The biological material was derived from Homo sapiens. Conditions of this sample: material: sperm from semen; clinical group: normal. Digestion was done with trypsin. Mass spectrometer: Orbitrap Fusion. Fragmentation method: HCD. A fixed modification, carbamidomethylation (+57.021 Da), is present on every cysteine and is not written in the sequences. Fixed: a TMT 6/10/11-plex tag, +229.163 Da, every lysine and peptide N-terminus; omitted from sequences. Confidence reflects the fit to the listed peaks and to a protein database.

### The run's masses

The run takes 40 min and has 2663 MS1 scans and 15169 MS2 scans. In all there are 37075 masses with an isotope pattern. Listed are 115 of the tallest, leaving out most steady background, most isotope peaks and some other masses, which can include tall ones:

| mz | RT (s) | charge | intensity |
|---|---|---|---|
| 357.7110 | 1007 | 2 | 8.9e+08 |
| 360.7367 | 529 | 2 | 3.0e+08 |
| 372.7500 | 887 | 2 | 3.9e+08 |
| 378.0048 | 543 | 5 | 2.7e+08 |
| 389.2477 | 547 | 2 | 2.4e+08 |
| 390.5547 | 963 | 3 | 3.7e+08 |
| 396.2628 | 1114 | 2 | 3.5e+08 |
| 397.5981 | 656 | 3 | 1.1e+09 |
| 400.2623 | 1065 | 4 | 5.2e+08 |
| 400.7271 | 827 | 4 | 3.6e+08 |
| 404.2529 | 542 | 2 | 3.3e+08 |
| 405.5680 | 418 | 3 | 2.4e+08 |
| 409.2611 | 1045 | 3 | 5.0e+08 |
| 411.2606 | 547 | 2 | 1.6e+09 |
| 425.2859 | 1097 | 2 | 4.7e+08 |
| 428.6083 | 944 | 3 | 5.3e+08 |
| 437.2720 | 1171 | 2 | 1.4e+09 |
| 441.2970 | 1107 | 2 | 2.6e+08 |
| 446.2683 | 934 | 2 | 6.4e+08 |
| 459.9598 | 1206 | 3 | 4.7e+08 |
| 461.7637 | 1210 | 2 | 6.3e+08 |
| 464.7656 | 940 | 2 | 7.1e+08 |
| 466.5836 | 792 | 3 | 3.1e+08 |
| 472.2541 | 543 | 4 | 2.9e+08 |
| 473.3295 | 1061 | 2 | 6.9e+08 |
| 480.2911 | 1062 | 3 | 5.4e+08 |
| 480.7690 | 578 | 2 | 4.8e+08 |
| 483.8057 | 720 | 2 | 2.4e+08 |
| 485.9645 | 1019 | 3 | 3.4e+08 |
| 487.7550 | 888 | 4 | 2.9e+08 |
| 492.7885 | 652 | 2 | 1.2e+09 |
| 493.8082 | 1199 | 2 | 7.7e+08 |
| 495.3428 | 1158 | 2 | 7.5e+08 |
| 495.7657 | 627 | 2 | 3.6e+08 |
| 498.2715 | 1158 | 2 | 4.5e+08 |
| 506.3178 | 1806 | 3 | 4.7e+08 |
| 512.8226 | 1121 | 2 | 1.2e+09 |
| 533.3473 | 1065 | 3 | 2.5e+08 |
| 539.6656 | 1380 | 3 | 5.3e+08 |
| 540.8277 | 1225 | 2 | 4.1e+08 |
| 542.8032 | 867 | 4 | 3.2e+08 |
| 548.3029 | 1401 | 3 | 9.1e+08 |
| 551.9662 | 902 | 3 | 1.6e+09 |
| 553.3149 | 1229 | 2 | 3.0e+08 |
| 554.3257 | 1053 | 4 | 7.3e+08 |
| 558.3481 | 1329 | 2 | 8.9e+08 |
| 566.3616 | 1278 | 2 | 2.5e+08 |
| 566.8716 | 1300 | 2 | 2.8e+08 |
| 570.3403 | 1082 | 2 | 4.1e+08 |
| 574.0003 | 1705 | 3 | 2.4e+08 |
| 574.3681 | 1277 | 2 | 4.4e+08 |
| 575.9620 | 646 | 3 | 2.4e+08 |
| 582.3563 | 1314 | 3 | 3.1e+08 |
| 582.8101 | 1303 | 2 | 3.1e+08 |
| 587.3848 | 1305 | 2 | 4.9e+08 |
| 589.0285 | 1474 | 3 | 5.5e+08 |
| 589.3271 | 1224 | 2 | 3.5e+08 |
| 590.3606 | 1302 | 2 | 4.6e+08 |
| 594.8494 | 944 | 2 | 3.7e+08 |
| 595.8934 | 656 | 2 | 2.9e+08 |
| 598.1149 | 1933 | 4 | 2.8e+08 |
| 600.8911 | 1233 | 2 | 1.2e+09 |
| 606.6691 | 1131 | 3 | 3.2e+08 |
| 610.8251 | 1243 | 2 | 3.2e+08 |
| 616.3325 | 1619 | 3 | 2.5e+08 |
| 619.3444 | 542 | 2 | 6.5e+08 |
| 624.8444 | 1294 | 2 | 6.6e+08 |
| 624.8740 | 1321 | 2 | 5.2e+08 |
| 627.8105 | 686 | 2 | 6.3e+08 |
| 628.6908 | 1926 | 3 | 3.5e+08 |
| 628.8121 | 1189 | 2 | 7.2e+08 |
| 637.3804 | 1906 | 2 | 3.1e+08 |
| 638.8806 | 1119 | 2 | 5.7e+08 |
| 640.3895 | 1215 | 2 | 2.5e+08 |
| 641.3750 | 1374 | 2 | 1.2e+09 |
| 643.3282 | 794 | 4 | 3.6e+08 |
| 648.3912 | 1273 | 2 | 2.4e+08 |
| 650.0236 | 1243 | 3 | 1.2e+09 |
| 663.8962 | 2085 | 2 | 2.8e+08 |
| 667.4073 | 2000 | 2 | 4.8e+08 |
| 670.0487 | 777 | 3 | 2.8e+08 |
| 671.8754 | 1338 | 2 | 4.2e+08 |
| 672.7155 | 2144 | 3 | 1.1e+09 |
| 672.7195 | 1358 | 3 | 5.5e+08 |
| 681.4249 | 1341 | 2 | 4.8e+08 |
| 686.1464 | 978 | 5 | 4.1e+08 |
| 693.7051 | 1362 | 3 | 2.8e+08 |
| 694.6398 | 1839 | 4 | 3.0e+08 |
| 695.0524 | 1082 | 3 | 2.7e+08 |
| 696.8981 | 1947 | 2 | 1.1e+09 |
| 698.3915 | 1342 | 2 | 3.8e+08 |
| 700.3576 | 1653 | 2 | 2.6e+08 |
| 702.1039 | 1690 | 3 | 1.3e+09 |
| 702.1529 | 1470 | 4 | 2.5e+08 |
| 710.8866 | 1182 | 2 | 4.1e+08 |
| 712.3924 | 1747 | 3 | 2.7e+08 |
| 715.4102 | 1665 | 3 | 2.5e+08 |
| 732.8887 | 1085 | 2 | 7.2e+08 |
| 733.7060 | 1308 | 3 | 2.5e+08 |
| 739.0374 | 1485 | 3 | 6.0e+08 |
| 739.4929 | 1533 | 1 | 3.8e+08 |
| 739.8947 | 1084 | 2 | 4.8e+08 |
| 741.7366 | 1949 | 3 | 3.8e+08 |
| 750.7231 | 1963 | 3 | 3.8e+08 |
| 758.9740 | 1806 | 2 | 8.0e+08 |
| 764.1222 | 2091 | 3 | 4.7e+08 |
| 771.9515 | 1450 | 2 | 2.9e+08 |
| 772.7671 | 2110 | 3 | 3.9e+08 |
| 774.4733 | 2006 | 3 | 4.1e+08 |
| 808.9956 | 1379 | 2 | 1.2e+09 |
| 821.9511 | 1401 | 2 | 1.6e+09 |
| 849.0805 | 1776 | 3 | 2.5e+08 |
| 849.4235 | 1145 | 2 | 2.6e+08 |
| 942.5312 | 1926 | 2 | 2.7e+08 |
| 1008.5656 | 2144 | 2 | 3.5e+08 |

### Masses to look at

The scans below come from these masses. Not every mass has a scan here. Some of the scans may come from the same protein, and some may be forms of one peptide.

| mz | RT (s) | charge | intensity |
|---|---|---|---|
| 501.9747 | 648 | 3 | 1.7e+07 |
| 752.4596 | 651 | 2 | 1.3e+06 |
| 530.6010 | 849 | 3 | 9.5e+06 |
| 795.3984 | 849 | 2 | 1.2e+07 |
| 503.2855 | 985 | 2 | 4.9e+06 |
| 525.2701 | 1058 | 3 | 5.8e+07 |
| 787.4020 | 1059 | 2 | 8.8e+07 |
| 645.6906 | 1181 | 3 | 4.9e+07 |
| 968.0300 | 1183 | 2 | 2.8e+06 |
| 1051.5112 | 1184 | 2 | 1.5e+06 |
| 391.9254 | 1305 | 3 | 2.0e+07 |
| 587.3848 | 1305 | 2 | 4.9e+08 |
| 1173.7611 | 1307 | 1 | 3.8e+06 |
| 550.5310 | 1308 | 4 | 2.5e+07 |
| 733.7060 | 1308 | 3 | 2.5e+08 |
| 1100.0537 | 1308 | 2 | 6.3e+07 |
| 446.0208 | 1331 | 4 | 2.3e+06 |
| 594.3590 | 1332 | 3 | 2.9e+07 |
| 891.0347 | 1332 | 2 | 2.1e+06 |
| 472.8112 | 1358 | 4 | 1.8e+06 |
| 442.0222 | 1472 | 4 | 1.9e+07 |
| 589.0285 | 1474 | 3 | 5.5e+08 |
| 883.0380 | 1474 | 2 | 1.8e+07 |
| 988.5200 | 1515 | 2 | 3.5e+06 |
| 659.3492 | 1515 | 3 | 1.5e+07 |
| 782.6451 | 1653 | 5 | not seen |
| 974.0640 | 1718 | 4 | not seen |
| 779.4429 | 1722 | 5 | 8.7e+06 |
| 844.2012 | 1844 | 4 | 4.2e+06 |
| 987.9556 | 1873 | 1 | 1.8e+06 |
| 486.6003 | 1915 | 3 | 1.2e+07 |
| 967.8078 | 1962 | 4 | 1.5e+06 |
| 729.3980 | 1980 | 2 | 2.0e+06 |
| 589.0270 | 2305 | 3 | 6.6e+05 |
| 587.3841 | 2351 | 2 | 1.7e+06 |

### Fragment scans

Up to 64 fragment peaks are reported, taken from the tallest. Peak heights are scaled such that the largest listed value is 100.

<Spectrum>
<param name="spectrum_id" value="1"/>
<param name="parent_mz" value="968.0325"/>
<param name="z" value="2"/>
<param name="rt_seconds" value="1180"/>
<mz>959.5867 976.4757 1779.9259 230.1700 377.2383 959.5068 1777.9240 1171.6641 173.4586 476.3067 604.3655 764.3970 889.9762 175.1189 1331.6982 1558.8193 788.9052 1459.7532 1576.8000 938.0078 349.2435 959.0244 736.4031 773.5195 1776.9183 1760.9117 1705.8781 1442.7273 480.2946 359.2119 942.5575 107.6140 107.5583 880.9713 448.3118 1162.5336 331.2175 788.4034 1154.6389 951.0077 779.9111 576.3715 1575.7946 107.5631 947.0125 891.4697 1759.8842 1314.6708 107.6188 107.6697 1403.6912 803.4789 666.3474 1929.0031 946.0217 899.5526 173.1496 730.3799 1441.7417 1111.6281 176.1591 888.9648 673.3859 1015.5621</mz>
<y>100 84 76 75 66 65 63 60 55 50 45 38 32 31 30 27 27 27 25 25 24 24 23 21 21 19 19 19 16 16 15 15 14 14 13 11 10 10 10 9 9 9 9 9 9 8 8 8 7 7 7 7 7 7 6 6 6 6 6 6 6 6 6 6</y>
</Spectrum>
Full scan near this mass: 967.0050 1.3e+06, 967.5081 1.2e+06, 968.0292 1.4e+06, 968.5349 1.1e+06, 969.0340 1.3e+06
Top hit: FVQCPDGELQKR (99%)
From: RuvB-like 2 (RUVBL2, Q9Y230)
Annotation:
  175.1189 y(1)
  230.1700 cleaved tag
  349.2435 a(1)
  377.2383 b(1)
  448.3118 a(2)
  476.3067 b(2)
  480.2946 y(6)^2
  576.3715 a(3)
  604.3655 b(3)
  666.3474 y(9)^2
  730.3799 y(10)^2
  736.4031 a(4)
  764.3970 b(4)
  773.5195 y(4)
  779.9111 y(11)^2
  880.9713 b(11)^2
  942.5575 y(6)-17
  959.0244 prec-18^2
  959.5867 y(6)
  976.4757 b(6)
  1154.6389 y(8)-17
  1162.5336 b(8)
  1171.6641 y(8)
  1314.6708 y(9)-17
  1331.6982 y(9)
  1403.6912 b(10)
  1441.7417 y(10)-18
  1442.7273 y(10)-17
  1459.7532 y(10)
  1558.8193 y(11)

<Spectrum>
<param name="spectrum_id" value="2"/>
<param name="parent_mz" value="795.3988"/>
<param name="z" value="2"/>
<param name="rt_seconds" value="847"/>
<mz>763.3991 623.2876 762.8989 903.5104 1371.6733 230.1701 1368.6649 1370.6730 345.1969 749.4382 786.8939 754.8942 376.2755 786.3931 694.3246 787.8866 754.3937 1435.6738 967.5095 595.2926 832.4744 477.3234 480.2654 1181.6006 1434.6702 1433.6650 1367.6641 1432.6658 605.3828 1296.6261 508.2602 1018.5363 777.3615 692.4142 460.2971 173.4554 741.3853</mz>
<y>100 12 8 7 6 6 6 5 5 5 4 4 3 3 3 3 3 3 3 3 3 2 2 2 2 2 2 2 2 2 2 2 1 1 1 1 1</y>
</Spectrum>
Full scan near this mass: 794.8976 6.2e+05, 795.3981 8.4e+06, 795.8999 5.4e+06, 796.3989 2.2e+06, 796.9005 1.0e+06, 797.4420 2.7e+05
Top hit: DYDAM(+15.99)GSQTK (99%)
From: RuvB-like 2 (RUVBL2, Q9Y230)
Annotation:
  230.1701 cleaved tag
  345.1969 b(1)
  376.2755 y(1)
  460.2971 y(2)-17
  477.3234 y(2)
  480.2654 a(2)
  508.2602 b(2)
  595.2926 a(3)
  605.3828 y(3)
  623.2876 b(3)
  692.4142 y(4)
  694.3246 b(4)
  749.4382 y(5)
  763.3991 prec-64^2
  777.3615 b(5)-64
  786.3931 prec-18^2
  786.8939 prec-18^2 isotope
  832.4744 y(6)-64
  903.5104 y(7)-64
  967.5095 y(7)
  1018.5363 y(8)-64
  1181.6006 y(9)-64

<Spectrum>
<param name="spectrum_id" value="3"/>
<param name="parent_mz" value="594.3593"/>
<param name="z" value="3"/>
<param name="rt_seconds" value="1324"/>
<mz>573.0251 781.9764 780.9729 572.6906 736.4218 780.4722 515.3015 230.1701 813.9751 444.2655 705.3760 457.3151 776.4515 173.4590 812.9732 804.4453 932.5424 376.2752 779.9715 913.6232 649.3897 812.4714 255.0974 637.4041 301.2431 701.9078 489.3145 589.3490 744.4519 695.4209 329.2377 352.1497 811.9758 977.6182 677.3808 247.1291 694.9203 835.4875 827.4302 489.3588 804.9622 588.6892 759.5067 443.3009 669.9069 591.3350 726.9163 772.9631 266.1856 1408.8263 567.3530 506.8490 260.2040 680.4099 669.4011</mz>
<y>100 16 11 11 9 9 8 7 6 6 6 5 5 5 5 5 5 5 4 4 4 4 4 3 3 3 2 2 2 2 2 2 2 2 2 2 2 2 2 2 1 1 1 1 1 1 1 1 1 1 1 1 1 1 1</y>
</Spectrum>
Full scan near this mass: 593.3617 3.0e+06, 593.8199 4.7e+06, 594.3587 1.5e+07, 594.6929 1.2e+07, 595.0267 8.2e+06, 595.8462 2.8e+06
Top hit: VDFNVPM(+15.99)KK (90%)
From: Phosphoglycerate kinase 2 (PGK2, P07205)
Annotation:
  230.1701 cleaved tag
  301.2431 a(1)
  329.2377 b(1)
  376.2752 y(1)
  444.2655 b(2)
  457.3151 y(4)-64^2
  489.3145 y(4)^2
  573.0251 prec-64^3
  591.3350 b(3)
  637.4041 y(7)-64^2
  669.4011 y(7)^2
  669.9069 y(7)^2 isotope
  677.3808 a(4)
  694.9203 y(8)-64^2
  695.4209 y(8)-64^2 isotope
  705.3760 b(4)
  726.9163 y(8)^2
  776.4515 a(5)
  804.4453 b(5)
  913.6232 y(4)-64
  977.6182 y(4)

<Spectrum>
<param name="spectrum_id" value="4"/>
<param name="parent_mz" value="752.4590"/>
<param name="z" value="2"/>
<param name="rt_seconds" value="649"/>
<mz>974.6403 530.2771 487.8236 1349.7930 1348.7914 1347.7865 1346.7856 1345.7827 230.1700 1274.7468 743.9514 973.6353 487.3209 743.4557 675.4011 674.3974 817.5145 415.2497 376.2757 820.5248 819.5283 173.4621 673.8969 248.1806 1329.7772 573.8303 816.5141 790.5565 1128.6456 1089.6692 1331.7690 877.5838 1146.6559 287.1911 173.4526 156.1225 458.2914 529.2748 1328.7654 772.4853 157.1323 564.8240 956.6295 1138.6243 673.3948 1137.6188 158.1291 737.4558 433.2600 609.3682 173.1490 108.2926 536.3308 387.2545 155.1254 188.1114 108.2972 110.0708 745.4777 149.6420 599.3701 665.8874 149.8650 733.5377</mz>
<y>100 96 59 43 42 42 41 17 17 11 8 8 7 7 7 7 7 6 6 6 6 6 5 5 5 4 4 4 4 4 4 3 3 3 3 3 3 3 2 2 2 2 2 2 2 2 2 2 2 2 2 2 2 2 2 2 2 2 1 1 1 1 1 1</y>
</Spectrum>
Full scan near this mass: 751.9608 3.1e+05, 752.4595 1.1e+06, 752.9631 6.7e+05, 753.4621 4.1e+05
Top hit: GQDPSGKK (99%)
From: Phosphoglycerate kinase 2 (PGK2, P07205)
Annotation:
  230.1700 cleaved tag
  287.1911 b(1)
  376.2757 y(1)
  387.2545 a(2)
  415.2497 b(2)
  487.8236 y(5)^2
  530.2771 b(3)
  536.3308 y(6)-18^2
  564.8240 b(7)^2
  599.3701 internal-PSGK
  609.3682 y(7)^2
  733.5377 y(2)
  743.4557 prec-18^2
  743.9514 prec-17^2
  790.5565 y(3)
  877.5838 y(4)
  956.6295 y(5)-18
  974.6403 y(5)
  1089.6692 y(6)
  1128.6456 b(7)

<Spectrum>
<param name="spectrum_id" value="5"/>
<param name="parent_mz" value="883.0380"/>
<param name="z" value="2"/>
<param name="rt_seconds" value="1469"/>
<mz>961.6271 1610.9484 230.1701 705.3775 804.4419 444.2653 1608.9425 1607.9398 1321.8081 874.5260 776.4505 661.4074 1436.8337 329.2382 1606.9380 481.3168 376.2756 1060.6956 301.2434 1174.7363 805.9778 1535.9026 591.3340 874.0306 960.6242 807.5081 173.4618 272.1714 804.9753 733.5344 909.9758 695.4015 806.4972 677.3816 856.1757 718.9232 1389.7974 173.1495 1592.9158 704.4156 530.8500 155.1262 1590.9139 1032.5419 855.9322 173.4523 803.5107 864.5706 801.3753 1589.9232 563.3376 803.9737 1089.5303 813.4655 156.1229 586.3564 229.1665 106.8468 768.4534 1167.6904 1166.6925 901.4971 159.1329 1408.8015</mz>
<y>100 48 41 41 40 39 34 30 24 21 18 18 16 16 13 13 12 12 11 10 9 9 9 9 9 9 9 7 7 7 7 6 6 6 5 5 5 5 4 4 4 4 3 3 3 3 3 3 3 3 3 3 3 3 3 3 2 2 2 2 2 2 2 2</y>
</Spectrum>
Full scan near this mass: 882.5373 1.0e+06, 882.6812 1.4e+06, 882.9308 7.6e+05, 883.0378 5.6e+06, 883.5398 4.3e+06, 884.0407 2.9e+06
Compared with scan 3, this peptide measures about 15.99 Da lighter. The peaks in common include scan 3's b(1), b(2), b(3), b(4), b(5) and y(1). Moved by the same mass, divided by the ion's charge: that scan's y(4) to 961.6271, y(4)^2 to 481.3168, y(7)^2 to 661.4074, y(8)^2 to 718.9232.
Top hit: VDFNVPMKK (99%)
From: Phosphoglycerate kinase 2 (PGK2, P07205)
Annotation:
  230.1701 cleaved tag
  301.2434 a(1)
  329.2382 b(1)
  376.2756 y(1)
  444.2653 b(2)
  481.3168 y(4)^2
  530.8500 y(5)^2
  563.3376 a(3)
  586.3564 internal-PMK
  591.3340 b(3)
  661.4074 y(7)^2
  677.3816 a(4)
  695.4015 b(8)^2
  705.3775 b(4)
  718.9232 y(8)^2
  733.5344 y(2)
  776.4505 a(5)
  804.4419 b(5)
  864.5706 y(3)
  874.0306 prec-18^2
  874.5260 prec-17^2
  901.4971 b(6)
  961.6271 y(4)
  1032.5419 b(7)
  1060.6956 y(5)
  1174.7363 y(6)
  1321.8081 y(7)
  1389.7974 b(8)
  1436.8337 y(8)

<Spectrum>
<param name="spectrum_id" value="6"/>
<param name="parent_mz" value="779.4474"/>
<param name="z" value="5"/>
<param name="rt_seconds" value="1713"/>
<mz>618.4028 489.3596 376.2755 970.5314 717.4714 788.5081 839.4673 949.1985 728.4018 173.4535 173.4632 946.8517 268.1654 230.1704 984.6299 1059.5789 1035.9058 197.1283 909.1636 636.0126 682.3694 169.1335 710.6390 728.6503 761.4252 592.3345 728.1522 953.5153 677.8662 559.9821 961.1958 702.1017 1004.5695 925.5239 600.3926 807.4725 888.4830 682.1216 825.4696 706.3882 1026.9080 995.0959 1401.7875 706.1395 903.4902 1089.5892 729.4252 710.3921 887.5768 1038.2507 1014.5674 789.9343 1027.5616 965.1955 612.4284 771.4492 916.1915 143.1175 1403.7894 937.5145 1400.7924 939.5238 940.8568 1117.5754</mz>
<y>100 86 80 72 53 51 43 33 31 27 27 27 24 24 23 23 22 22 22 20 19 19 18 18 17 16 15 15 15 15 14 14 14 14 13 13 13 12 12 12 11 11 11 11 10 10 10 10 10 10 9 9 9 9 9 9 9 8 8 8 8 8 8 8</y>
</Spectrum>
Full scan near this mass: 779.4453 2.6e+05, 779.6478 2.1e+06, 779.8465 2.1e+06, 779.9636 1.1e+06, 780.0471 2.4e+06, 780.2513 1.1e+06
Top hit: AVVLM(+15.99)SHLGRPDGVPMPDKYSLAPVAVELK (99%)
From: Phosphoglycerate kinase 2 (PGK2, P07205)
Annotation:
  169.1335 internal-VP-28
  197.1283 internal-VP
  230.1704 cleaved tag
  268.1654 internal-APV
  376.2755 y(1)
  489.3596 y(2)
  559.9821 b(14)^3
  592.3345 b(15)^3
  600.3926 y(3)-18
  612.4284 b(4)
  618.4028 y(3)
  636.0126 b(16)^3
  717.4714 y(4)
  761.4252 b(12)^2
  788.5081 y(5)
  789.9343 b(13)^2
  839.4673 b(14)^2
  887.5768 y(6)
  909.1636 b(21)^3
  946.8517 b(22)^3
  953.5153 b(16)^2
  970.5314 b(23)^3
  984.6299 y(7)
  1035.9058 b(25)^3
  1059.5789 b(26)^3

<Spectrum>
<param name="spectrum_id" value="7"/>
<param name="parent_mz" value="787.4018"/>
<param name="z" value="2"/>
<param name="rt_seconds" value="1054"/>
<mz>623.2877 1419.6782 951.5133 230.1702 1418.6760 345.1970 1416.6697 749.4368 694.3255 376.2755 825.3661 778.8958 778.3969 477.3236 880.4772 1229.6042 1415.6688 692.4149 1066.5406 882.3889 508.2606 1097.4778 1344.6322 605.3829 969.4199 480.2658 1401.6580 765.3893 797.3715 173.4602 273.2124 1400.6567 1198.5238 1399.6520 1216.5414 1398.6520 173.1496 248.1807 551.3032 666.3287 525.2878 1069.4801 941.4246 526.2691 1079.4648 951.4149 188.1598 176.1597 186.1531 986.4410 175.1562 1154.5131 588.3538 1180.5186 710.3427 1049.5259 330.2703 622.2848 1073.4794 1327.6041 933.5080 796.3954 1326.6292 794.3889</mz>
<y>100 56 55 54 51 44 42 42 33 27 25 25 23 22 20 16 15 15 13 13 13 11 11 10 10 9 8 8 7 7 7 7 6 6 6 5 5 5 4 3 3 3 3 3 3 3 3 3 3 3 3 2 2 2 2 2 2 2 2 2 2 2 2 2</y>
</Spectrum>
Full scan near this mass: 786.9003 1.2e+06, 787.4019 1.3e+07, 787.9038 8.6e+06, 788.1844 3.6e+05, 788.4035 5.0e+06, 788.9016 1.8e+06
Compared with scan 2, the neutral mass is about 15.99 Da lighter. Shared peaks include scan 2's b(2), b(3), b(4), y(1), y(2), y(3), y(4) and y(5). Moved by the same mass: that scan's y(7) to 951.5133.
Top hit: DYDAMGSQTK (99%)
From: RuvB-like 2 (RUVBL2, Q9Y230)
Annotation:
  230.1702 cleaved tag
  345.1970 b(1)
  376.2755 y(1)
  477.3236 y(2)
  480.2658 a(2)
  508.2606 b(2)
  588.3538 y(3)-17
  605.3829 y(3)
  623.2877 b(3)
  666.3287 a(4)
  692.4149 y(4)
  694.3255 b(4)
  749.4368 y(5)
  778.3969 prec-18^2
  778.8958 prec-18^2 isotope
  797.3715 a(5)
  825.3661 b(5)
  880.4772 y(6)
  882.3889 b(6)
  933.5080 y(7)-18
  941.4246 a(7)
  951.4149 b(7)-18
  951.5133 y(7)
  969.4199 b(7)
  1066.5406 y(8)
  1069.4801 a(8)
  1079.4648 b(8)-18
  1097.4778 b(8)
  1180.5186 b(9)-18
  1198.5238 b(9)
  1229.6042 y(9)

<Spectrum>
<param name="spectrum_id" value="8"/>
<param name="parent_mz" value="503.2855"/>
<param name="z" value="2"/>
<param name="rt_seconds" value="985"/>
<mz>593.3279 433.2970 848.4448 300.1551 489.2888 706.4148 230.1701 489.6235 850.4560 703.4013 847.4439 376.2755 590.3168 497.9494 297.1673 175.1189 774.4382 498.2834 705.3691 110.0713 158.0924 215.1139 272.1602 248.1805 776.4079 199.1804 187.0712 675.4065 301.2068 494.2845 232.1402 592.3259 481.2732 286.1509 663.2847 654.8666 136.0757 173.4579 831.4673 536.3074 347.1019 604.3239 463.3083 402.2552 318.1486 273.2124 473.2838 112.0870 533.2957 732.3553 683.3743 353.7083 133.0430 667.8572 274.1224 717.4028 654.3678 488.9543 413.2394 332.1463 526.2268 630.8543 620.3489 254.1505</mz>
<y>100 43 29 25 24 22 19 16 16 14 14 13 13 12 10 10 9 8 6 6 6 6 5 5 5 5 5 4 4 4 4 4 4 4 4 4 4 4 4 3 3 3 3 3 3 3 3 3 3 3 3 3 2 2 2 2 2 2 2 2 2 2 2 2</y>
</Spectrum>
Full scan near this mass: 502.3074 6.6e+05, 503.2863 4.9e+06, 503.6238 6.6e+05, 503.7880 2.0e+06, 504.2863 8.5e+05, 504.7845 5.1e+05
Top hit: ATMGLAGR (90%)
From: Alpha-1,3/1,6-mannosyltransferase ALG2 (ALG2, Q9H553)
Annotation:
  112.0870 immonium R-17
  158.0924 y(1)-17
  175.1189 y(1)
  215.1139 y(2)-17
  230.1701 cleaved tag
  232.1402 y(2)
  273.2124 a(1)
  286.1509 y(3)-17
  301.2068 b(1)
  402.2552 b(2)
  473.2838 y(5)
  494.2845 prec-18^2
  533.2957 b(3)
  590.3168 b(4)
  604.3239 y(6)
  675.4065 a(5)
  703.4013 b(5)
  705.3691 y(7)
  774.4382 b(6)
  831.4673 b(7)

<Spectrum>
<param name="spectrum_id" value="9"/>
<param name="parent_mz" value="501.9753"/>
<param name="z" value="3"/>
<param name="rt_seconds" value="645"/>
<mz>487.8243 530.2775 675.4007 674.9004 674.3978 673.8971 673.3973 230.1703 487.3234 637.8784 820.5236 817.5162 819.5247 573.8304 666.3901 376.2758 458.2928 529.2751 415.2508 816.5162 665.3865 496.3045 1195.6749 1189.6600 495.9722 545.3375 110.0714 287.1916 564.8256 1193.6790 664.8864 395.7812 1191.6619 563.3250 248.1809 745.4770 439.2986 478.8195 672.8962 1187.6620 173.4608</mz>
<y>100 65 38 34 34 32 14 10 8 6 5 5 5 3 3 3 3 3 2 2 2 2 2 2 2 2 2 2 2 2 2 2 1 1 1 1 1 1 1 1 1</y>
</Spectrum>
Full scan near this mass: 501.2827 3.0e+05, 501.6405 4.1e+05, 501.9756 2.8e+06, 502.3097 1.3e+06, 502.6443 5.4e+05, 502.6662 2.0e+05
The same neutral mass as scan 4, in a different charge state and at about the same time. Recurring here: scan 4's b(1), b(2), b(3), b(7)^2, y(1) and y(5)^2.
Top hit: GQDPSGKK (99%)
From: Phosphoglycerate kinase 2 (PGK2, P07205)
Annotation:
  230.1703 cleaved tag
  287.1916 b(1)
  376.2758 y(1)
  395.7812 y(3)^2
  415.2508 b(2)
  439.2986 y(4)^2
  478.8195 y(5)-18^2
  487.8243 y(5)^2
  495.9722 prec-18^3
  496.3045 prec-17^3
  530.2775 b(3)
  545.3375 y(6)^2
  564.8256 b(7)^2

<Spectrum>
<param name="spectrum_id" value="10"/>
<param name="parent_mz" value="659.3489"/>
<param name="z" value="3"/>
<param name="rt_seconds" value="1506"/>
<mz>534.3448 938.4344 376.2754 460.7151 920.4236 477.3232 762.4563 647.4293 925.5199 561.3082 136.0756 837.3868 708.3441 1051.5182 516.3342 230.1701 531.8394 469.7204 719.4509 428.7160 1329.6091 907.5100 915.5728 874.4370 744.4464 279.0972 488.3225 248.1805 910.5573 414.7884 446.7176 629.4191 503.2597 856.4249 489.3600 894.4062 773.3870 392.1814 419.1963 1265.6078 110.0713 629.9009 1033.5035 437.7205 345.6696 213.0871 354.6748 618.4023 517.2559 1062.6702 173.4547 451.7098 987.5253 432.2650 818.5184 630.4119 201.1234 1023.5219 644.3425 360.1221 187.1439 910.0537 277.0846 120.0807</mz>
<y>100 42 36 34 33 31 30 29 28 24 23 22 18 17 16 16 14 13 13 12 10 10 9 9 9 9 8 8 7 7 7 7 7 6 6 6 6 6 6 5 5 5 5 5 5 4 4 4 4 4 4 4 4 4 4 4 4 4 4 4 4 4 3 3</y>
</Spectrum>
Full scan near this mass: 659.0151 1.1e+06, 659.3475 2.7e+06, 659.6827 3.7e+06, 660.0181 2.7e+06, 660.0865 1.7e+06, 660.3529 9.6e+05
Top hit: TTEM(+15.99)ETIYDLGTK (99%)
From: RuvB-like 2 (RUVBL2, Q9Y230)
Annotation:
  136.0756 immonium Y
  230.1701 cleaved tag
  277.0846 internal-EM(+15.99)
  279.0972 internal-YD
  376.2754 y(1)
  392.1814 internal-IYD
  432.2650 b(2)
  477.3232 y(2)
  516.3342 y(3)-18
  534.3448 y(3)
  561.3082 b(3)
  629.4191 y(4)-18
  644.3425 b(4)-64
  647.4293 y(4)
  708.3441 b(4)
  744.4464 y(5)-18
  762.4563 y(5)
  773.3870 b(5)-64
  837.3868 b(5)
  874.4370 b(6)-64
  907.5100 y(6)-18
  920.4236 b(6)-18
  925.5199 y(6)
  938.4344 b(6)
  987.5253 b(7)-64
  1023.5219 a(7)
  1033.5035 b(7)-18
  1051.5182 b(7)
  1265.6078 b(9)-64
  1329.6091 b(9)
Looks chimeric with: KAVAFSPVTELK/3 at m/z 659.75, with y(2) 489.3600, y(3) 618.4023, y(4) 719.4509, y(5) 818.5184, y(6) 915.5728, b(6) 1062.6702

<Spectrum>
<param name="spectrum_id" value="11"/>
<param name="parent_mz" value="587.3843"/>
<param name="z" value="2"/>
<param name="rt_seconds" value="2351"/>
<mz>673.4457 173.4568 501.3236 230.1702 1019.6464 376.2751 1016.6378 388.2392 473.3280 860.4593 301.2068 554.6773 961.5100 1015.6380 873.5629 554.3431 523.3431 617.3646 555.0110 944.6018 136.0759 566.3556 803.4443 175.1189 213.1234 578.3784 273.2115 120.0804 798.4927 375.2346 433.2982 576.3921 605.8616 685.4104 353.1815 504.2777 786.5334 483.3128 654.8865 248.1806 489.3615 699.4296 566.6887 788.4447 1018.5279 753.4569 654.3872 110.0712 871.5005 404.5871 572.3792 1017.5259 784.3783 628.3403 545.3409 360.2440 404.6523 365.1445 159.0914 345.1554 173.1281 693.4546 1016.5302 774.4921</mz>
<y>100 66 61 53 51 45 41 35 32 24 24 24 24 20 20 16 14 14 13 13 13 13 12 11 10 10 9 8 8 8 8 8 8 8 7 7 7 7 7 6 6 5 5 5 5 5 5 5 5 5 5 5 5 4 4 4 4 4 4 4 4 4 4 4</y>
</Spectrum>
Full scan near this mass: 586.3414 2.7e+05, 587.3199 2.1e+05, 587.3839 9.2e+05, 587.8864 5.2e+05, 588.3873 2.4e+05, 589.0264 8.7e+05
Top hit: ASIPSIK (98%)
From: Phosphoglycerate kinase 2 (PGK2, P07205)
Annotation:
  230.1702 cleaved tag
  273.2115 a(1)
  301.2068 b(1)
  360.2440 a(2)
  376.2751 y(1)
  388.2392 b(2)
  473.3280 a(3)
  483.3128 b(3)-18
  489.3615 y(2)
  501.3236 b(3)
  576.3921 y(3)
  578.3784 prec-18^2
  673.4457 y(4)
  685.4104 b(5)
  786.5334 y(5)
  798.4927 b(6)
  873.5629 y(6)

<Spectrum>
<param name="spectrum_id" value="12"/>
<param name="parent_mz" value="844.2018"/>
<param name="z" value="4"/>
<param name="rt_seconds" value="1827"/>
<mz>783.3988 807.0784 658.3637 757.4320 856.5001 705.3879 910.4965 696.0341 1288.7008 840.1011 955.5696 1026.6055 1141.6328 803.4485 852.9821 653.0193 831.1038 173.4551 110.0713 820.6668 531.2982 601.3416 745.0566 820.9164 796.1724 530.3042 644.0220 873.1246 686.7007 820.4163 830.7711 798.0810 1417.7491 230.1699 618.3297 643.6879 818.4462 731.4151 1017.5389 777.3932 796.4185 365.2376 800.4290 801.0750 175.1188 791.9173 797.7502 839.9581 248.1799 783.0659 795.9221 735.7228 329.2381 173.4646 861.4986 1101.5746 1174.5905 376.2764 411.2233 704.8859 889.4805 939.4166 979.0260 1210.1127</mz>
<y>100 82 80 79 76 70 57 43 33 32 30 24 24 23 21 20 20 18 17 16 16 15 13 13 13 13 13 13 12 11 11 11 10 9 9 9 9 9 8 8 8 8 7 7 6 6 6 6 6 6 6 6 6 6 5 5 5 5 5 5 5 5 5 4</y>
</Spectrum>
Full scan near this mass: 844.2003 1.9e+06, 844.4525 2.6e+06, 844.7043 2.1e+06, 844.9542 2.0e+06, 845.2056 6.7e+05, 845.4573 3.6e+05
Top hit: no peptide assigned

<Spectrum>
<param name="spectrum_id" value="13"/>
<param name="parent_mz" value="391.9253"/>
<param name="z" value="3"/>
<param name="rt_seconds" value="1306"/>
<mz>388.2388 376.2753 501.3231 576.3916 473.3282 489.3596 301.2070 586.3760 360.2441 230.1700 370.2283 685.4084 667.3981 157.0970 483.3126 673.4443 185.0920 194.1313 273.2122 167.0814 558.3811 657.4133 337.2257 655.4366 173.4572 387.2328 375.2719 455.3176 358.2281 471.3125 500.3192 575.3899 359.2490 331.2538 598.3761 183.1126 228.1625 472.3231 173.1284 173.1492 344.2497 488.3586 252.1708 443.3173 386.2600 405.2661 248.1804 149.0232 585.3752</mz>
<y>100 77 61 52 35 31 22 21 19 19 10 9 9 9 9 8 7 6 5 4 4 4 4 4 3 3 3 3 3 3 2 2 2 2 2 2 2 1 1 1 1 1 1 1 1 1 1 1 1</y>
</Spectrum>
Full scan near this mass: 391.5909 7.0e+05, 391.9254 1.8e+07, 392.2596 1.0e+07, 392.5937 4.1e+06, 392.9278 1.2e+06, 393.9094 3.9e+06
The same neutral mass as scan 11, at another charge, but 17 min earlier. The peaks in common include that scan's b(1), b(2), b(3), b(5), y(1), y(2), y(3) and y(4).
Top hit: ASIPSIK (99%)
From: Phosphoglycerate kinase 2 (PGK2, P07205)
Annotation:
  157.0970 internal-PS-28
  167.0814 internal-PS-18
  185.0920 internal-PS
  230.1700 cleaved tag
  273.2122 a(1)
  301.2070 b(1)
  337.2257 y(4)^2
  359.2490 y(1)-17
  360.2441 a(2)
  370.2283 b(2)-18
  376.2753 y(1)
  388.2388 b(2)
  473.3282 a(3)
  483.3126 b(3)-18
  489.3596 y(2)
  501.3231 b(3)
  558.3811 y(3)-18
  576.3916 y(3)
  598.3761 b(4)
  655.4366 y(4)-18
  657.4133 a(5)
  667.3981 b(5)-18
  673.4443 y(4)
  685.4084 b(5)

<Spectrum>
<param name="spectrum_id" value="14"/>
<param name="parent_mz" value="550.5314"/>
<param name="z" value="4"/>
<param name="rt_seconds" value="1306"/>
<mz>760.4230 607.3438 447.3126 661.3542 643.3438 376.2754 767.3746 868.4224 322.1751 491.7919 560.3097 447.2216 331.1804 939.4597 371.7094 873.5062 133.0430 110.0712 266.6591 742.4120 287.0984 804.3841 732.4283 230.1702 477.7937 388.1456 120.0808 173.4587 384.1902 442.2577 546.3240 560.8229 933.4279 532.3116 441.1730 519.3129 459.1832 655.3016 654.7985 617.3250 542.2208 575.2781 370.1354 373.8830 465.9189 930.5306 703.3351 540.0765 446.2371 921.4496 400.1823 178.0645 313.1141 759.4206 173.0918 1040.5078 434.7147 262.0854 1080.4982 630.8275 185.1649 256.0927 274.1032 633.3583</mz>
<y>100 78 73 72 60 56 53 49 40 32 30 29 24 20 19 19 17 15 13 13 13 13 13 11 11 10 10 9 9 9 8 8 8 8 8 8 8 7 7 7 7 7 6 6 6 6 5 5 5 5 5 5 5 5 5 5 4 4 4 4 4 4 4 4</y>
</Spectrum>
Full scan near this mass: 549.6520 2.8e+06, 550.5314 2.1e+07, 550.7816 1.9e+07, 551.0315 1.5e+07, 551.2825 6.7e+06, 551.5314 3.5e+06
Top hit: GCITVIGGGDTATCCAK (99%)
From: Phosphoglycerate kinase 2 (PGK2, P07205)
Annotation:
  133.0430 immonium C(cam)
  173.0918 internal-TA
  230.1702 cleaved tag
  256.0927 internal-GDT-18
  262.0854 internal-TC
  274.1032 internal-GDT
  287.0984 internal-GGGD
  376.2754 y(1)
  384.1902 y(4)^2
  434.7147 y(5)^2
  447.2216 b(2)
  447.3126 y(2)
  532.3116 a(3)
  560.3097 b(3)
  607.3438 y(3)
  633.3583 a(4)
  643.3438 b(4)-18
  654.7985 y(11)-18^2
  655.3016 y(11)-18^2 isotope
  661.3542 b(4)
  732.4283 a(5)
  742.4120 b(5)-18
  760.4230 b(5)
  767.3746 y(4)
  868.4224 y(5)
  873.5062 b(6)
  921.4496 y(6)-18
  930.5306 b(7)
  939.4597 y(6)
  1040.5078 y(7)

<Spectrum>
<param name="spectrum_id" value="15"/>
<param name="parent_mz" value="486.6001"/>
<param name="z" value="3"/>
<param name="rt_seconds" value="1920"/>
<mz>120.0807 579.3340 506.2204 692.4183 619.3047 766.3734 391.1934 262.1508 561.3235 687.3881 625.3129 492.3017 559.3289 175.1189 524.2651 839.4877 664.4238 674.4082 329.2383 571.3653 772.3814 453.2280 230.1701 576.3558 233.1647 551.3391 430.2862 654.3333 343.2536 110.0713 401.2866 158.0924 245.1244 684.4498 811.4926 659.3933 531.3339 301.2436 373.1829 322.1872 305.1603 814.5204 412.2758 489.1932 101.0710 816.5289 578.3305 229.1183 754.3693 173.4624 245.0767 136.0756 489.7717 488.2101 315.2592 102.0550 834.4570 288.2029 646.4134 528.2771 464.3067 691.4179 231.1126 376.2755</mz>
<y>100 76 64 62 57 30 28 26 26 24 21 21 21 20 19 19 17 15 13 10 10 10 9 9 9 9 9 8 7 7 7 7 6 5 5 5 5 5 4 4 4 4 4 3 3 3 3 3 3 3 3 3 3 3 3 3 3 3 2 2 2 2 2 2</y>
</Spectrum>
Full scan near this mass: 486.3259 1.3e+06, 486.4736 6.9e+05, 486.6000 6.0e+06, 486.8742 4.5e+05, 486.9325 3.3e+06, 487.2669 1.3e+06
Top hit: VYSLFLDESR (99%)
From: RuvB-like 2 (RUVBL2, Q9Y230)
Annotation:
  102.0550 immonium E
  120.0807 immonium F
  136.0756 immonium Y
  158.0924 y(1)-17
  175.1189 y(1)
  229.1183 internal-LD
  230.1701 cleaved tag
  245.0767 internal-DE
  245.1244 y(2)-17
  262.1508 y(2)
  301.2436 a(1)
  329.2383 b(1)
  373.1829 y(3)-18
  391.1934 y(3)
  464.3067 a(2)
  488.2101 y(4)-18
  489.1932 y(4)-17
  492.3017 b(2)
  506.2204 y(4)
  551.3391 a(3)
  561.3235 b(3)-18
  579.3340 b(3)
  619.3047 y(5)
  664.4238 a(4)
  674.4082 b(4)-18
  692.4183 b(4)
  766.3734 y(6)
  811.4926 a(5)
  839.4877 b(5)

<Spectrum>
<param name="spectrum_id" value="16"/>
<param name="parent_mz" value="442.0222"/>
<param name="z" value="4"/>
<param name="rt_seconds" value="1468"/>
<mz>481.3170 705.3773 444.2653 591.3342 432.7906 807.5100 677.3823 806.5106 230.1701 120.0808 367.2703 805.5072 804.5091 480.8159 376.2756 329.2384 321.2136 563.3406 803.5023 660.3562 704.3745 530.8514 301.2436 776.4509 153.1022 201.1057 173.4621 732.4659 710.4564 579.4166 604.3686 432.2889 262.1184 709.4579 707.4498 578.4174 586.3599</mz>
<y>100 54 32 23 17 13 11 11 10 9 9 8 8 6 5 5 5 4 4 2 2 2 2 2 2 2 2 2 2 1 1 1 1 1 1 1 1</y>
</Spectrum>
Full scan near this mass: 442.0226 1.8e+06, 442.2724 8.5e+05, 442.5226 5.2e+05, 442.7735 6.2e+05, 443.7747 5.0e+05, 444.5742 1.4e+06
Same neutral mass as scan 5, at another charge and at about the same time. Shared peaks include that scan's b(1), b(2), b(3), b(4), y(1), y(4)^2 and y(5)^2.
Top hit: VDFNVPMKK (99%)
From: Phosphoglycerate kinase 2 (PGK2, P07205)
Annotation:
  120.0808 immonium F
  230.1701 cleaved tag
  262.1184 internal-FN
  301.2436 a(1)
  321.2136 y(4)^3
  329.2384 b(1)
  367.2703 y(2)^2
  376.2756 y(1)
  432.7906 y(3)^2
  444.2653 b(2)
  481.3170 y(4)^2
  530.8514 y(5)^2
  563.3406 a(3)
  586.3599 internal-PMK
  591.3342 b(3)
  677.3823 a(4)
  705.3773 b(4)

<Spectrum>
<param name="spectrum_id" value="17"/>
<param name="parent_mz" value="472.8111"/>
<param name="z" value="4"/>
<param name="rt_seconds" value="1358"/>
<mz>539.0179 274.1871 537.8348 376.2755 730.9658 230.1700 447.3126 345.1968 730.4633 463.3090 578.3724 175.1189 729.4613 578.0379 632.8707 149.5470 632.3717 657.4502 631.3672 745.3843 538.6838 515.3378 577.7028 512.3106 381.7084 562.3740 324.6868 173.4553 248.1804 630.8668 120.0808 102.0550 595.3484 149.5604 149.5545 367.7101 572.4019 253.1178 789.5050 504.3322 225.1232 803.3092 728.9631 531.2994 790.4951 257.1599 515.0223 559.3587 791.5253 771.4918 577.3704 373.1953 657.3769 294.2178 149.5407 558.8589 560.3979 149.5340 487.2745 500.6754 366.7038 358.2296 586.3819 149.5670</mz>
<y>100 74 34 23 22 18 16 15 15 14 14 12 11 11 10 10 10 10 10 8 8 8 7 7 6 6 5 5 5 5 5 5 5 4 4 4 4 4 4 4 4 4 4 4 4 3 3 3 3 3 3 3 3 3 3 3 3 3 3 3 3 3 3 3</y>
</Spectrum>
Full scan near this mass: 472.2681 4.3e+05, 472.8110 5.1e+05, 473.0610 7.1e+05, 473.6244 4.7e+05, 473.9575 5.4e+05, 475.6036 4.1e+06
Top hit: KLTLDKLDVR (95%)
From: Phosphoglycerate kinase 2 (PGK2, P07205)
Annotation:
  175.1189 y(1)
  230.1700 cleaved tag
  257.1599 y(2)-17
  274.1871 y(2)
  294.2178 b(1)^2
  500.6754 b(7)^3
  515.3378 b(5)^2
  539.0179 b(8)^3

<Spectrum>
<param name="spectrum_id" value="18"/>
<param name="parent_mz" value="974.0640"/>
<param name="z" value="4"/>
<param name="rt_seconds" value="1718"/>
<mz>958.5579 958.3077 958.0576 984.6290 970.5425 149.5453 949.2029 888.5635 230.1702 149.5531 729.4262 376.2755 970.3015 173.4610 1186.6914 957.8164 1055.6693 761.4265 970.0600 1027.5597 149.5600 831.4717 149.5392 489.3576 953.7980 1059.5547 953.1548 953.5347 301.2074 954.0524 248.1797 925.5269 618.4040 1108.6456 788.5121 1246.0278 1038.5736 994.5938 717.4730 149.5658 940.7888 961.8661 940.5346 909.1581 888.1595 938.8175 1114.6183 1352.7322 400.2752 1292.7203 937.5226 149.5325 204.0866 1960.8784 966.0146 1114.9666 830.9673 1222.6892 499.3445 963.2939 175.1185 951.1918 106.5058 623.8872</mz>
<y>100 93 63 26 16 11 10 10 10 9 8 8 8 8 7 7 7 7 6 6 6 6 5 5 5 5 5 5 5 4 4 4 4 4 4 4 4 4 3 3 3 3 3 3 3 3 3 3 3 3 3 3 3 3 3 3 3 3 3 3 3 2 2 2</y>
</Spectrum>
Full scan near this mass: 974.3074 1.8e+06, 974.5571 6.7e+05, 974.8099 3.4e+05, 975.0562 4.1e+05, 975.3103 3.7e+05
Same neutral mass as scan 6, in a different charge state and at about the same time. Recurring here: scan 6's b(21)^3, b(23)^3, y(1), y(2), y(3), y(4), y(5) and y(7).
Top hit: AVVLM(+15.99)SHLGRPDGVPMPDKYSLAPVAVELK (90%)
From: Phosphoglycerate kinase 2 (PGK2, P07205)
Annotation:
  230.1702 cleaved tag
  301.2074 b(1)
  376.2755 y(1)
  400.2752 b(2)
  489.3576 y(2)
  499.3445 b(3)
  618.4040 y(3)
  717.4730 y(4)
  761.4265 b(12)^2
  788.5121 y(5)
  830.9673 b(14)-17^2
  888.5635 y(12)^2
  909.1581 b(21)^3
  958.0576 prec-64^4
  958.3077 prec-64^4 isotope
  958.5579 prec-64^4 2nd isotope
  970.5425 b(23)^3
  984.6290 y(7)
  994.5938 y(14)^2
  1055.6693 y(8)
  1059.5547 b(18)^2
  1108.6456 y(16)^2
  1186.6914 y(18)^2
  1292.7203 y(20)^2

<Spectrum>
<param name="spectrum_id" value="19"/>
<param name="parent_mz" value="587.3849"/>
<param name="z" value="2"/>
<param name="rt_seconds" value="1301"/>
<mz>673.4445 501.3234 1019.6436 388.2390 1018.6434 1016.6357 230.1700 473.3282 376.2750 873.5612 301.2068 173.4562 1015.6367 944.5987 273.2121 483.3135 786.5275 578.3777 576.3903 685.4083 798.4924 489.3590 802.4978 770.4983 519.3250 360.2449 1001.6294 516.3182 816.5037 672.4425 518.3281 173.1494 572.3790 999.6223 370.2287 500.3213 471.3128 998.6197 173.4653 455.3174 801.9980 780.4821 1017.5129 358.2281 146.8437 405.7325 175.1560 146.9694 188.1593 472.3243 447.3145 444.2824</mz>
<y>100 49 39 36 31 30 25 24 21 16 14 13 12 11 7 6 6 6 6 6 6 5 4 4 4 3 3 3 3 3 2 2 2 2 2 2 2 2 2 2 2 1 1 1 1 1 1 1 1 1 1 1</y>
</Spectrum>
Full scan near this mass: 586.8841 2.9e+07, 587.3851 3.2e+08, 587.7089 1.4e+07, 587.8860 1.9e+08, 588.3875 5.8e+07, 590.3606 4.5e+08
The same neutral mass as scan 13, at another charge and at about the same time. The peaks in common include that scan's b(1), b(2), b(3), b(5), y(1), y(2), y(3) and y(4).
Top hit: ASIPSIK (99%)
From: Phosphoglycerate kinase 2 (PGK2, P07205)
Annotation:
  230.1700 cleaved tag
  273.2121 a(1)
  301.2068 b(1)
  360.2449 a(2)
  370.2287 b(2)-18
  376.2750 y(1)
  388.2390 b(2)
  473.3282 a(3)
  483.3135 b(3)-18
  489.3590 y(2)
  501.3234 b(3)
  576.3903 y(3)
  578.3777 prec-18^2
  673.4445 y(4)
  685.4083 b(5)
  770.4983 a(6)
  780.4821 b(6)-18
  786.5275 y(5)
  798.4924 b(6)
  873.5612 y(6)

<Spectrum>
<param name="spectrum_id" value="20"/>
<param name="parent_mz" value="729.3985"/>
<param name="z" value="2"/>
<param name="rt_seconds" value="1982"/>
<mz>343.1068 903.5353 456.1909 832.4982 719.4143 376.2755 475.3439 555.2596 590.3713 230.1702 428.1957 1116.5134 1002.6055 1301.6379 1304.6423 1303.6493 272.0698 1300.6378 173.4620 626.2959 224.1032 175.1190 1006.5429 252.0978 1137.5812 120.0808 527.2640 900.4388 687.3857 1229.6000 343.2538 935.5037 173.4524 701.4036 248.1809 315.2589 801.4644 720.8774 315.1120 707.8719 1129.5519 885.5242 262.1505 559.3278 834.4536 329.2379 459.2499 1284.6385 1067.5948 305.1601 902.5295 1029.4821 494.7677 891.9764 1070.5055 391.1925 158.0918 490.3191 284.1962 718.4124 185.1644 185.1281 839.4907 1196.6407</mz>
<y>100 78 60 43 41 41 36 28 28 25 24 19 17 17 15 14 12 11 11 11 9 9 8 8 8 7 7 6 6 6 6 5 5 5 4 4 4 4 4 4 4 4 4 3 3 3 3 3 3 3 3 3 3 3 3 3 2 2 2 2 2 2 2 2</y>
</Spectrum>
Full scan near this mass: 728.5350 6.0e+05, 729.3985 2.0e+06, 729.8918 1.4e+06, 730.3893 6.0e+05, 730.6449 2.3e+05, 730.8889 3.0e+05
The same neutral mass as scan 15, at another charge. Recurring here: scan 15's b(1), b(5), y(1), y(2) and y(3).
Top hit: VYSLFLDESR (90%)
From: RuvB-like 2 (RUVBL2, Q9Y230)
Annotation:
  120.0808 immonium F
  158.0918 y(1)-17
  175.1190 y(1)
  230.1702 cleaved tag
  262.1505 y(2)
  329.2379 b(1)
  391.1925 y(3)
  720.8774 prec-17^2
  839.4907 b(5)
  1067.5948 b(7)
  1129.5519 y(9)
  1196.6407 b(8)

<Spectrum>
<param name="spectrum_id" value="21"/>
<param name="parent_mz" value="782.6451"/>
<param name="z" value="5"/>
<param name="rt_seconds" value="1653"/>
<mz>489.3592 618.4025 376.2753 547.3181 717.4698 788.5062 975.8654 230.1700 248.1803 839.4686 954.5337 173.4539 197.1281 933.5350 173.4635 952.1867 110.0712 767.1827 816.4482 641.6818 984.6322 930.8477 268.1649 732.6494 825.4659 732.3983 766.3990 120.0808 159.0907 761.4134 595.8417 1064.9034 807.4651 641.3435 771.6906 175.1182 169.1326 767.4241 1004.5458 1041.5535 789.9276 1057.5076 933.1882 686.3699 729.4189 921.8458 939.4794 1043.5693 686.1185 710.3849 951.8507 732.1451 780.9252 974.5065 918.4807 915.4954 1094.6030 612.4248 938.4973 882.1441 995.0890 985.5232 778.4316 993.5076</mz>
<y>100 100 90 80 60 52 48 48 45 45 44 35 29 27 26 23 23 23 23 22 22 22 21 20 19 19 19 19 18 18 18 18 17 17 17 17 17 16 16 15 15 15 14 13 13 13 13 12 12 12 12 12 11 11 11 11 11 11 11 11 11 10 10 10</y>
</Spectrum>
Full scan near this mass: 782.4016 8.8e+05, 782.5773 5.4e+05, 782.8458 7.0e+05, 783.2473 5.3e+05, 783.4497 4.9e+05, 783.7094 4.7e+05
Against scan 18, this peptide measures about 15.96 Da heavier. Shared peaks include scan 18's b(12)^2, y(1), y(2), y(3), y(4), y(5) and y(7). Moved by the same mass, divided by the ion's charge: that scan's b(23)^3 to 975.8654.
Top hit: AVVLM(+15.99)SHLGRPDGVPM(+15.99)PDKYSLAPVAVELK (90%)
From: Phosphoglycerate kinase 2 (PGK2, P07205)
Annotation:
  110.0712 immonium H
  169.1326 internal-VP-28
  197.1281 internal-VP
  230.1700 cleaved tag
  268.1649 internal-APV
  376.2753 y(1)
  489.3592 y(2)
  612.4248 b(4)
  618.4025 y(3)
  641.3435 b(16)^3
  641.6818 b(16)^3 isotope
  717.4698 y(4)
  761.4134 b(12)^2
  780.9252 b(13)-18^2
  788.5062 y(5)
  789.9276 b(13)^2
  839.4686 b(14)^2
  952.1867 b(22)^3
  975.8654 b(23)^3
  984.6322 y(7)
  1064.9034 b(26)^3

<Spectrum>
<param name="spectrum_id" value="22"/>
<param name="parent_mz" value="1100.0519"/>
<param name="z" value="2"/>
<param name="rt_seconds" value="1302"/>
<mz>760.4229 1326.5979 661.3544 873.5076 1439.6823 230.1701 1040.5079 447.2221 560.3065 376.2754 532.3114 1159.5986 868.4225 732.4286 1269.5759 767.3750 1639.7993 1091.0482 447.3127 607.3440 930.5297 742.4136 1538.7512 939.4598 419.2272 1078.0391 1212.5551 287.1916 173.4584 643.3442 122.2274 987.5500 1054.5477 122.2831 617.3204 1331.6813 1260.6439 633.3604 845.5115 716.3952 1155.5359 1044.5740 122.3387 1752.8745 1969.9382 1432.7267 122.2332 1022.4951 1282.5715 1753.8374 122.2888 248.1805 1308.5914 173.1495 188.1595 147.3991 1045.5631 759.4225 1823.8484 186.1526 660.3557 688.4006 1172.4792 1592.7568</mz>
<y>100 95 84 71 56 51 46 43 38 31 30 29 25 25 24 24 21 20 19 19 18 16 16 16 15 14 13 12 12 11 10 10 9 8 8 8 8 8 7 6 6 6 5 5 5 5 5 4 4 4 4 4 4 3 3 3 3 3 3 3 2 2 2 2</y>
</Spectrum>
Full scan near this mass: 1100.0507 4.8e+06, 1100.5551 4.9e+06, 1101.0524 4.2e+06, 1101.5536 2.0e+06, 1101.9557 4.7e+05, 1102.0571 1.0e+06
The same neutral mass as scan 14, at another charge and at about the same time. Recurring here: scan 14's b(7), y(1), y(2), y(3), y(4), y(5), y(6) and y(7).
Top hit: GCITVIGGGDTATCCAK (99%)
From: Phosphoglycerate kinase 2 (PGK2, P07205)
Annotation:
  230.1701 cleaved tag
  287.1916 b(1)
  376.2754 y(1)
  419.2272 a(2)
  447.2221 b(2)
  447.3127 y(2)
  532.3114 a(3)
  560.3065 b(3)
  607.3440 y(3)
  633.3604 a(4)
  643.3442 b(4)-18
  661.3544 b(4)
  732.4286 a(5)
  742.4136 b(5)-18
  760.4229 b(5)
  767.3750 y(4)
  845.5115 a(6)
  868.4225 y(5)
  873.5076 b(6)
  930.5297 b(7)
  939.4598 y(6)
  987.5500 b(8)
  1022.4951 y(7)-18
  1040.5079 y(7)
  1044.5740 b(9)
  1091.0482 prec-18^2
  1155.5359 y(8)
  1159.5986 b(10)
  1212.5551 y(9)
  1260.6439 b(11)
  1269.5759 y(10)
  1308.5914 y(11)-18
  1326.5979 y(11)
  1331.6813 b(12)
  1432.7267 b(13)
  1439.6823 y(12)
  1538.7512 y(13)
  1592.7568 b(14)
  1639.7993 y(14)
  1752.8745 y(15)

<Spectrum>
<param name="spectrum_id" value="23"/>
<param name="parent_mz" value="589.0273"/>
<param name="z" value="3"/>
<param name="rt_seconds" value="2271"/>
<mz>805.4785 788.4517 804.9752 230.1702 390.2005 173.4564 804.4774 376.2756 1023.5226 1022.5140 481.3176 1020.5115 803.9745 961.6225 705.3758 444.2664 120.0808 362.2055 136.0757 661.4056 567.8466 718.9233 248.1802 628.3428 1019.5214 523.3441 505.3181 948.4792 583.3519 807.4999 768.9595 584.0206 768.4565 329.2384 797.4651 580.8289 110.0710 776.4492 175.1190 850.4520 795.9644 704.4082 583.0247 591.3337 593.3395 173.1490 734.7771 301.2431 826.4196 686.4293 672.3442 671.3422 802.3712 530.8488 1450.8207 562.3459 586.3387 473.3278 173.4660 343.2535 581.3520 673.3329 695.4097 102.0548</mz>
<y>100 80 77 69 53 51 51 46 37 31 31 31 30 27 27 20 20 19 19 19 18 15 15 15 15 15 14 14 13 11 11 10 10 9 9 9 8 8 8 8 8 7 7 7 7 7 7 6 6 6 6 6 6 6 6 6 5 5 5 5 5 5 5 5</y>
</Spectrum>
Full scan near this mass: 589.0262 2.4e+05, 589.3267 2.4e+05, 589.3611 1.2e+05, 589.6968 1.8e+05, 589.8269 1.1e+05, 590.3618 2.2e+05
Same neutral mass as scan 16, at another charge, but 13 min later. Shared peaks include that scan's b(1), b(2), b(3), b(4), y(1), y(4)^2 and y(5)^2.
Top hit: VDFNVPMKK (99%)
From: Phosphoglycerate kinase 2 (PGK2, P07205)
Annotation:
  120.0808 immonium F
  230.1702 cleaved tag
  301.2431 a(1)
  329.2384 b(1)
  376.2756 y(1)
  444.2664 b(2)
  481.3176 y(4)^2
  530.8488 y(5)^2
  583.0247 prec-18^3
  583.3519 prec-17^3
  591.3337 b(3)
  661.4056 y(7)^2
  695.4097 b(8)^2
  705.3758 b(4)
  718.9233 y(8)^2
  961.6225 y(4)

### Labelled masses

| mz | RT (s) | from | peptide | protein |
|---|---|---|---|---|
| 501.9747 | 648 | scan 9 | GQDPSGKK | PGK2 |
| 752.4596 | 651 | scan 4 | GQDPSGKK | PGK2 |
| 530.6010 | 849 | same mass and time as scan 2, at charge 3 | DYDAM(+15.99)GSQTK | RUVBL2 |
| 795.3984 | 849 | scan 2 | DYDAM(+15.99)GSQTK | RUVBL2 |
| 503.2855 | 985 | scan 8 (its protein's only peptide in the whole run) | ATMGLAGR | ALG2 (rests on one peptide) |
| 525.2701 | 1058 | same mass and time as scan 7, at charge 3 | DYDAMGSQTK | RUVBL2 |
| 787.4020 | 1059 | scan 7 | DYDAMGSQTK | RUVBL2 |
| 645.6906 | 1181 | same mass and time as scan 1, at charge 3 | FVQCPDGELQKR | RUVBL2 |
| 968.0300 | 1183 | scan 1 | FVQCPDGELQKR | RUVBL2 |
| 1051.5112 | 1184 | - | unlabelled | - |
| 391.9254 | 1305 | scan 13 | ASIPSIK | PGK2 |
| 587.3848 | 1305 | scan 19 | ASIPSIK | PGK2 |
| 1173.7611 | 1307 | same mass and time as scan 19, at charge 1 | ASIPSIK | PGK2 |
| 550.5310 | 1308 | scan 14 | GCITVIGGGDTATCCAK | PGK2 |
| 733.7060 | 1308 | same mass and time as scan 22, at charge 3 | GCITVIGGGDTATCCAK | PGK2 |
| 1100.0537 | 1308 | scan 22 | GCITVIGGGDTATCCAK | PGK2 |
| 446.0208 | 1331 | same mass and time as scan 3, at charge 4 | VDFNVPM(+15.99)KK | PGK2 |
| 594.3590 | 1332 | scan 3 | VDFNVPM(+15.99)KK | PGK2 |
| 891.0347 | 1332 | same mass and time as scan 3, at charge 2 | VDFNVPM(+15.99)KK | PGK2 |
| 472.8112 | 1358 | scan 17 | KLTLDKLDVR | PGK2 |
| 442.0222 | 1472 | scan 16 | VDFNVPMKK | PGK2 |
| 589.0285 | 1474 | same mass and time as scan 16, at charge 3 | VDFNVPMKK | PGK2 |
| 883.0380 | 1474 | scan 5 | VDFNVPMKK | PGK2 |
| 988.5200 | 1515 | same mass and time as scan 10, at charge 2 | TTEM(+15.99)ETIYDLGTK | RUVBL2 |
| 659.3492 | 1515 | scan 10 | TTEM(+15.99)ETIYDLGTK | RUVBL2 |
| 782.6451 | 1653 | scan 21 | AVVLM(+15.99)SHLGRPDGVPM(+15.99)PDKYSLAPVAVELK | PGK2 |
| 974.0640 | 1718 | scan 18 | AVVLM(+15.99)SHLGRPDGVPMPDKYSLAPVAVELK | PGK2 |
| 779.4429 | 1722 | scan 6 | AVVLM(+15.99)SHLGRPDGVPMPDKYSLAPVAVELK | PGK2 |
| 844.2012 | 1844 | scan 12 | unlabelled | - |
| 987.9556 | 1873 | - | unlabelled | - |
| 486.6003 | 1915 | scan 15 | VYSLFLDESR | RUVBL2 |
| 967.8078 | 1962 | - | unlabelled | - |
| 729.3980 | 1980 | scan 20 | VYSLFLDESR | RUVBL2 |
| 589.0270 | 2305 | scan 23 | VDFNVPMKK | PGK2 |
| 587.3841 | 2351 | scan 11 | ASIPSIK | PGK2 |

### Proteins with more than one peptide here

- Scans 1, 2, 7, 10, 15 and 20: 4 peptides of RuvB-like 2 (RUVBL2, Q9Y230). These scans cover residues 165-177, 214-235 and 429-438 of its 463 residues.
- Scans 3, 4, 5, 6, 9, 11, 13, 14, 16, 17, 18, 19, 21, 22 and 23: 6 peptides of Phosphoglycerate kinase 2 (PGK2, P07205). These scans cover residues 6-15, 23-31, 42-48, 57-86, 132-139 and 366-382 of its 417 residues.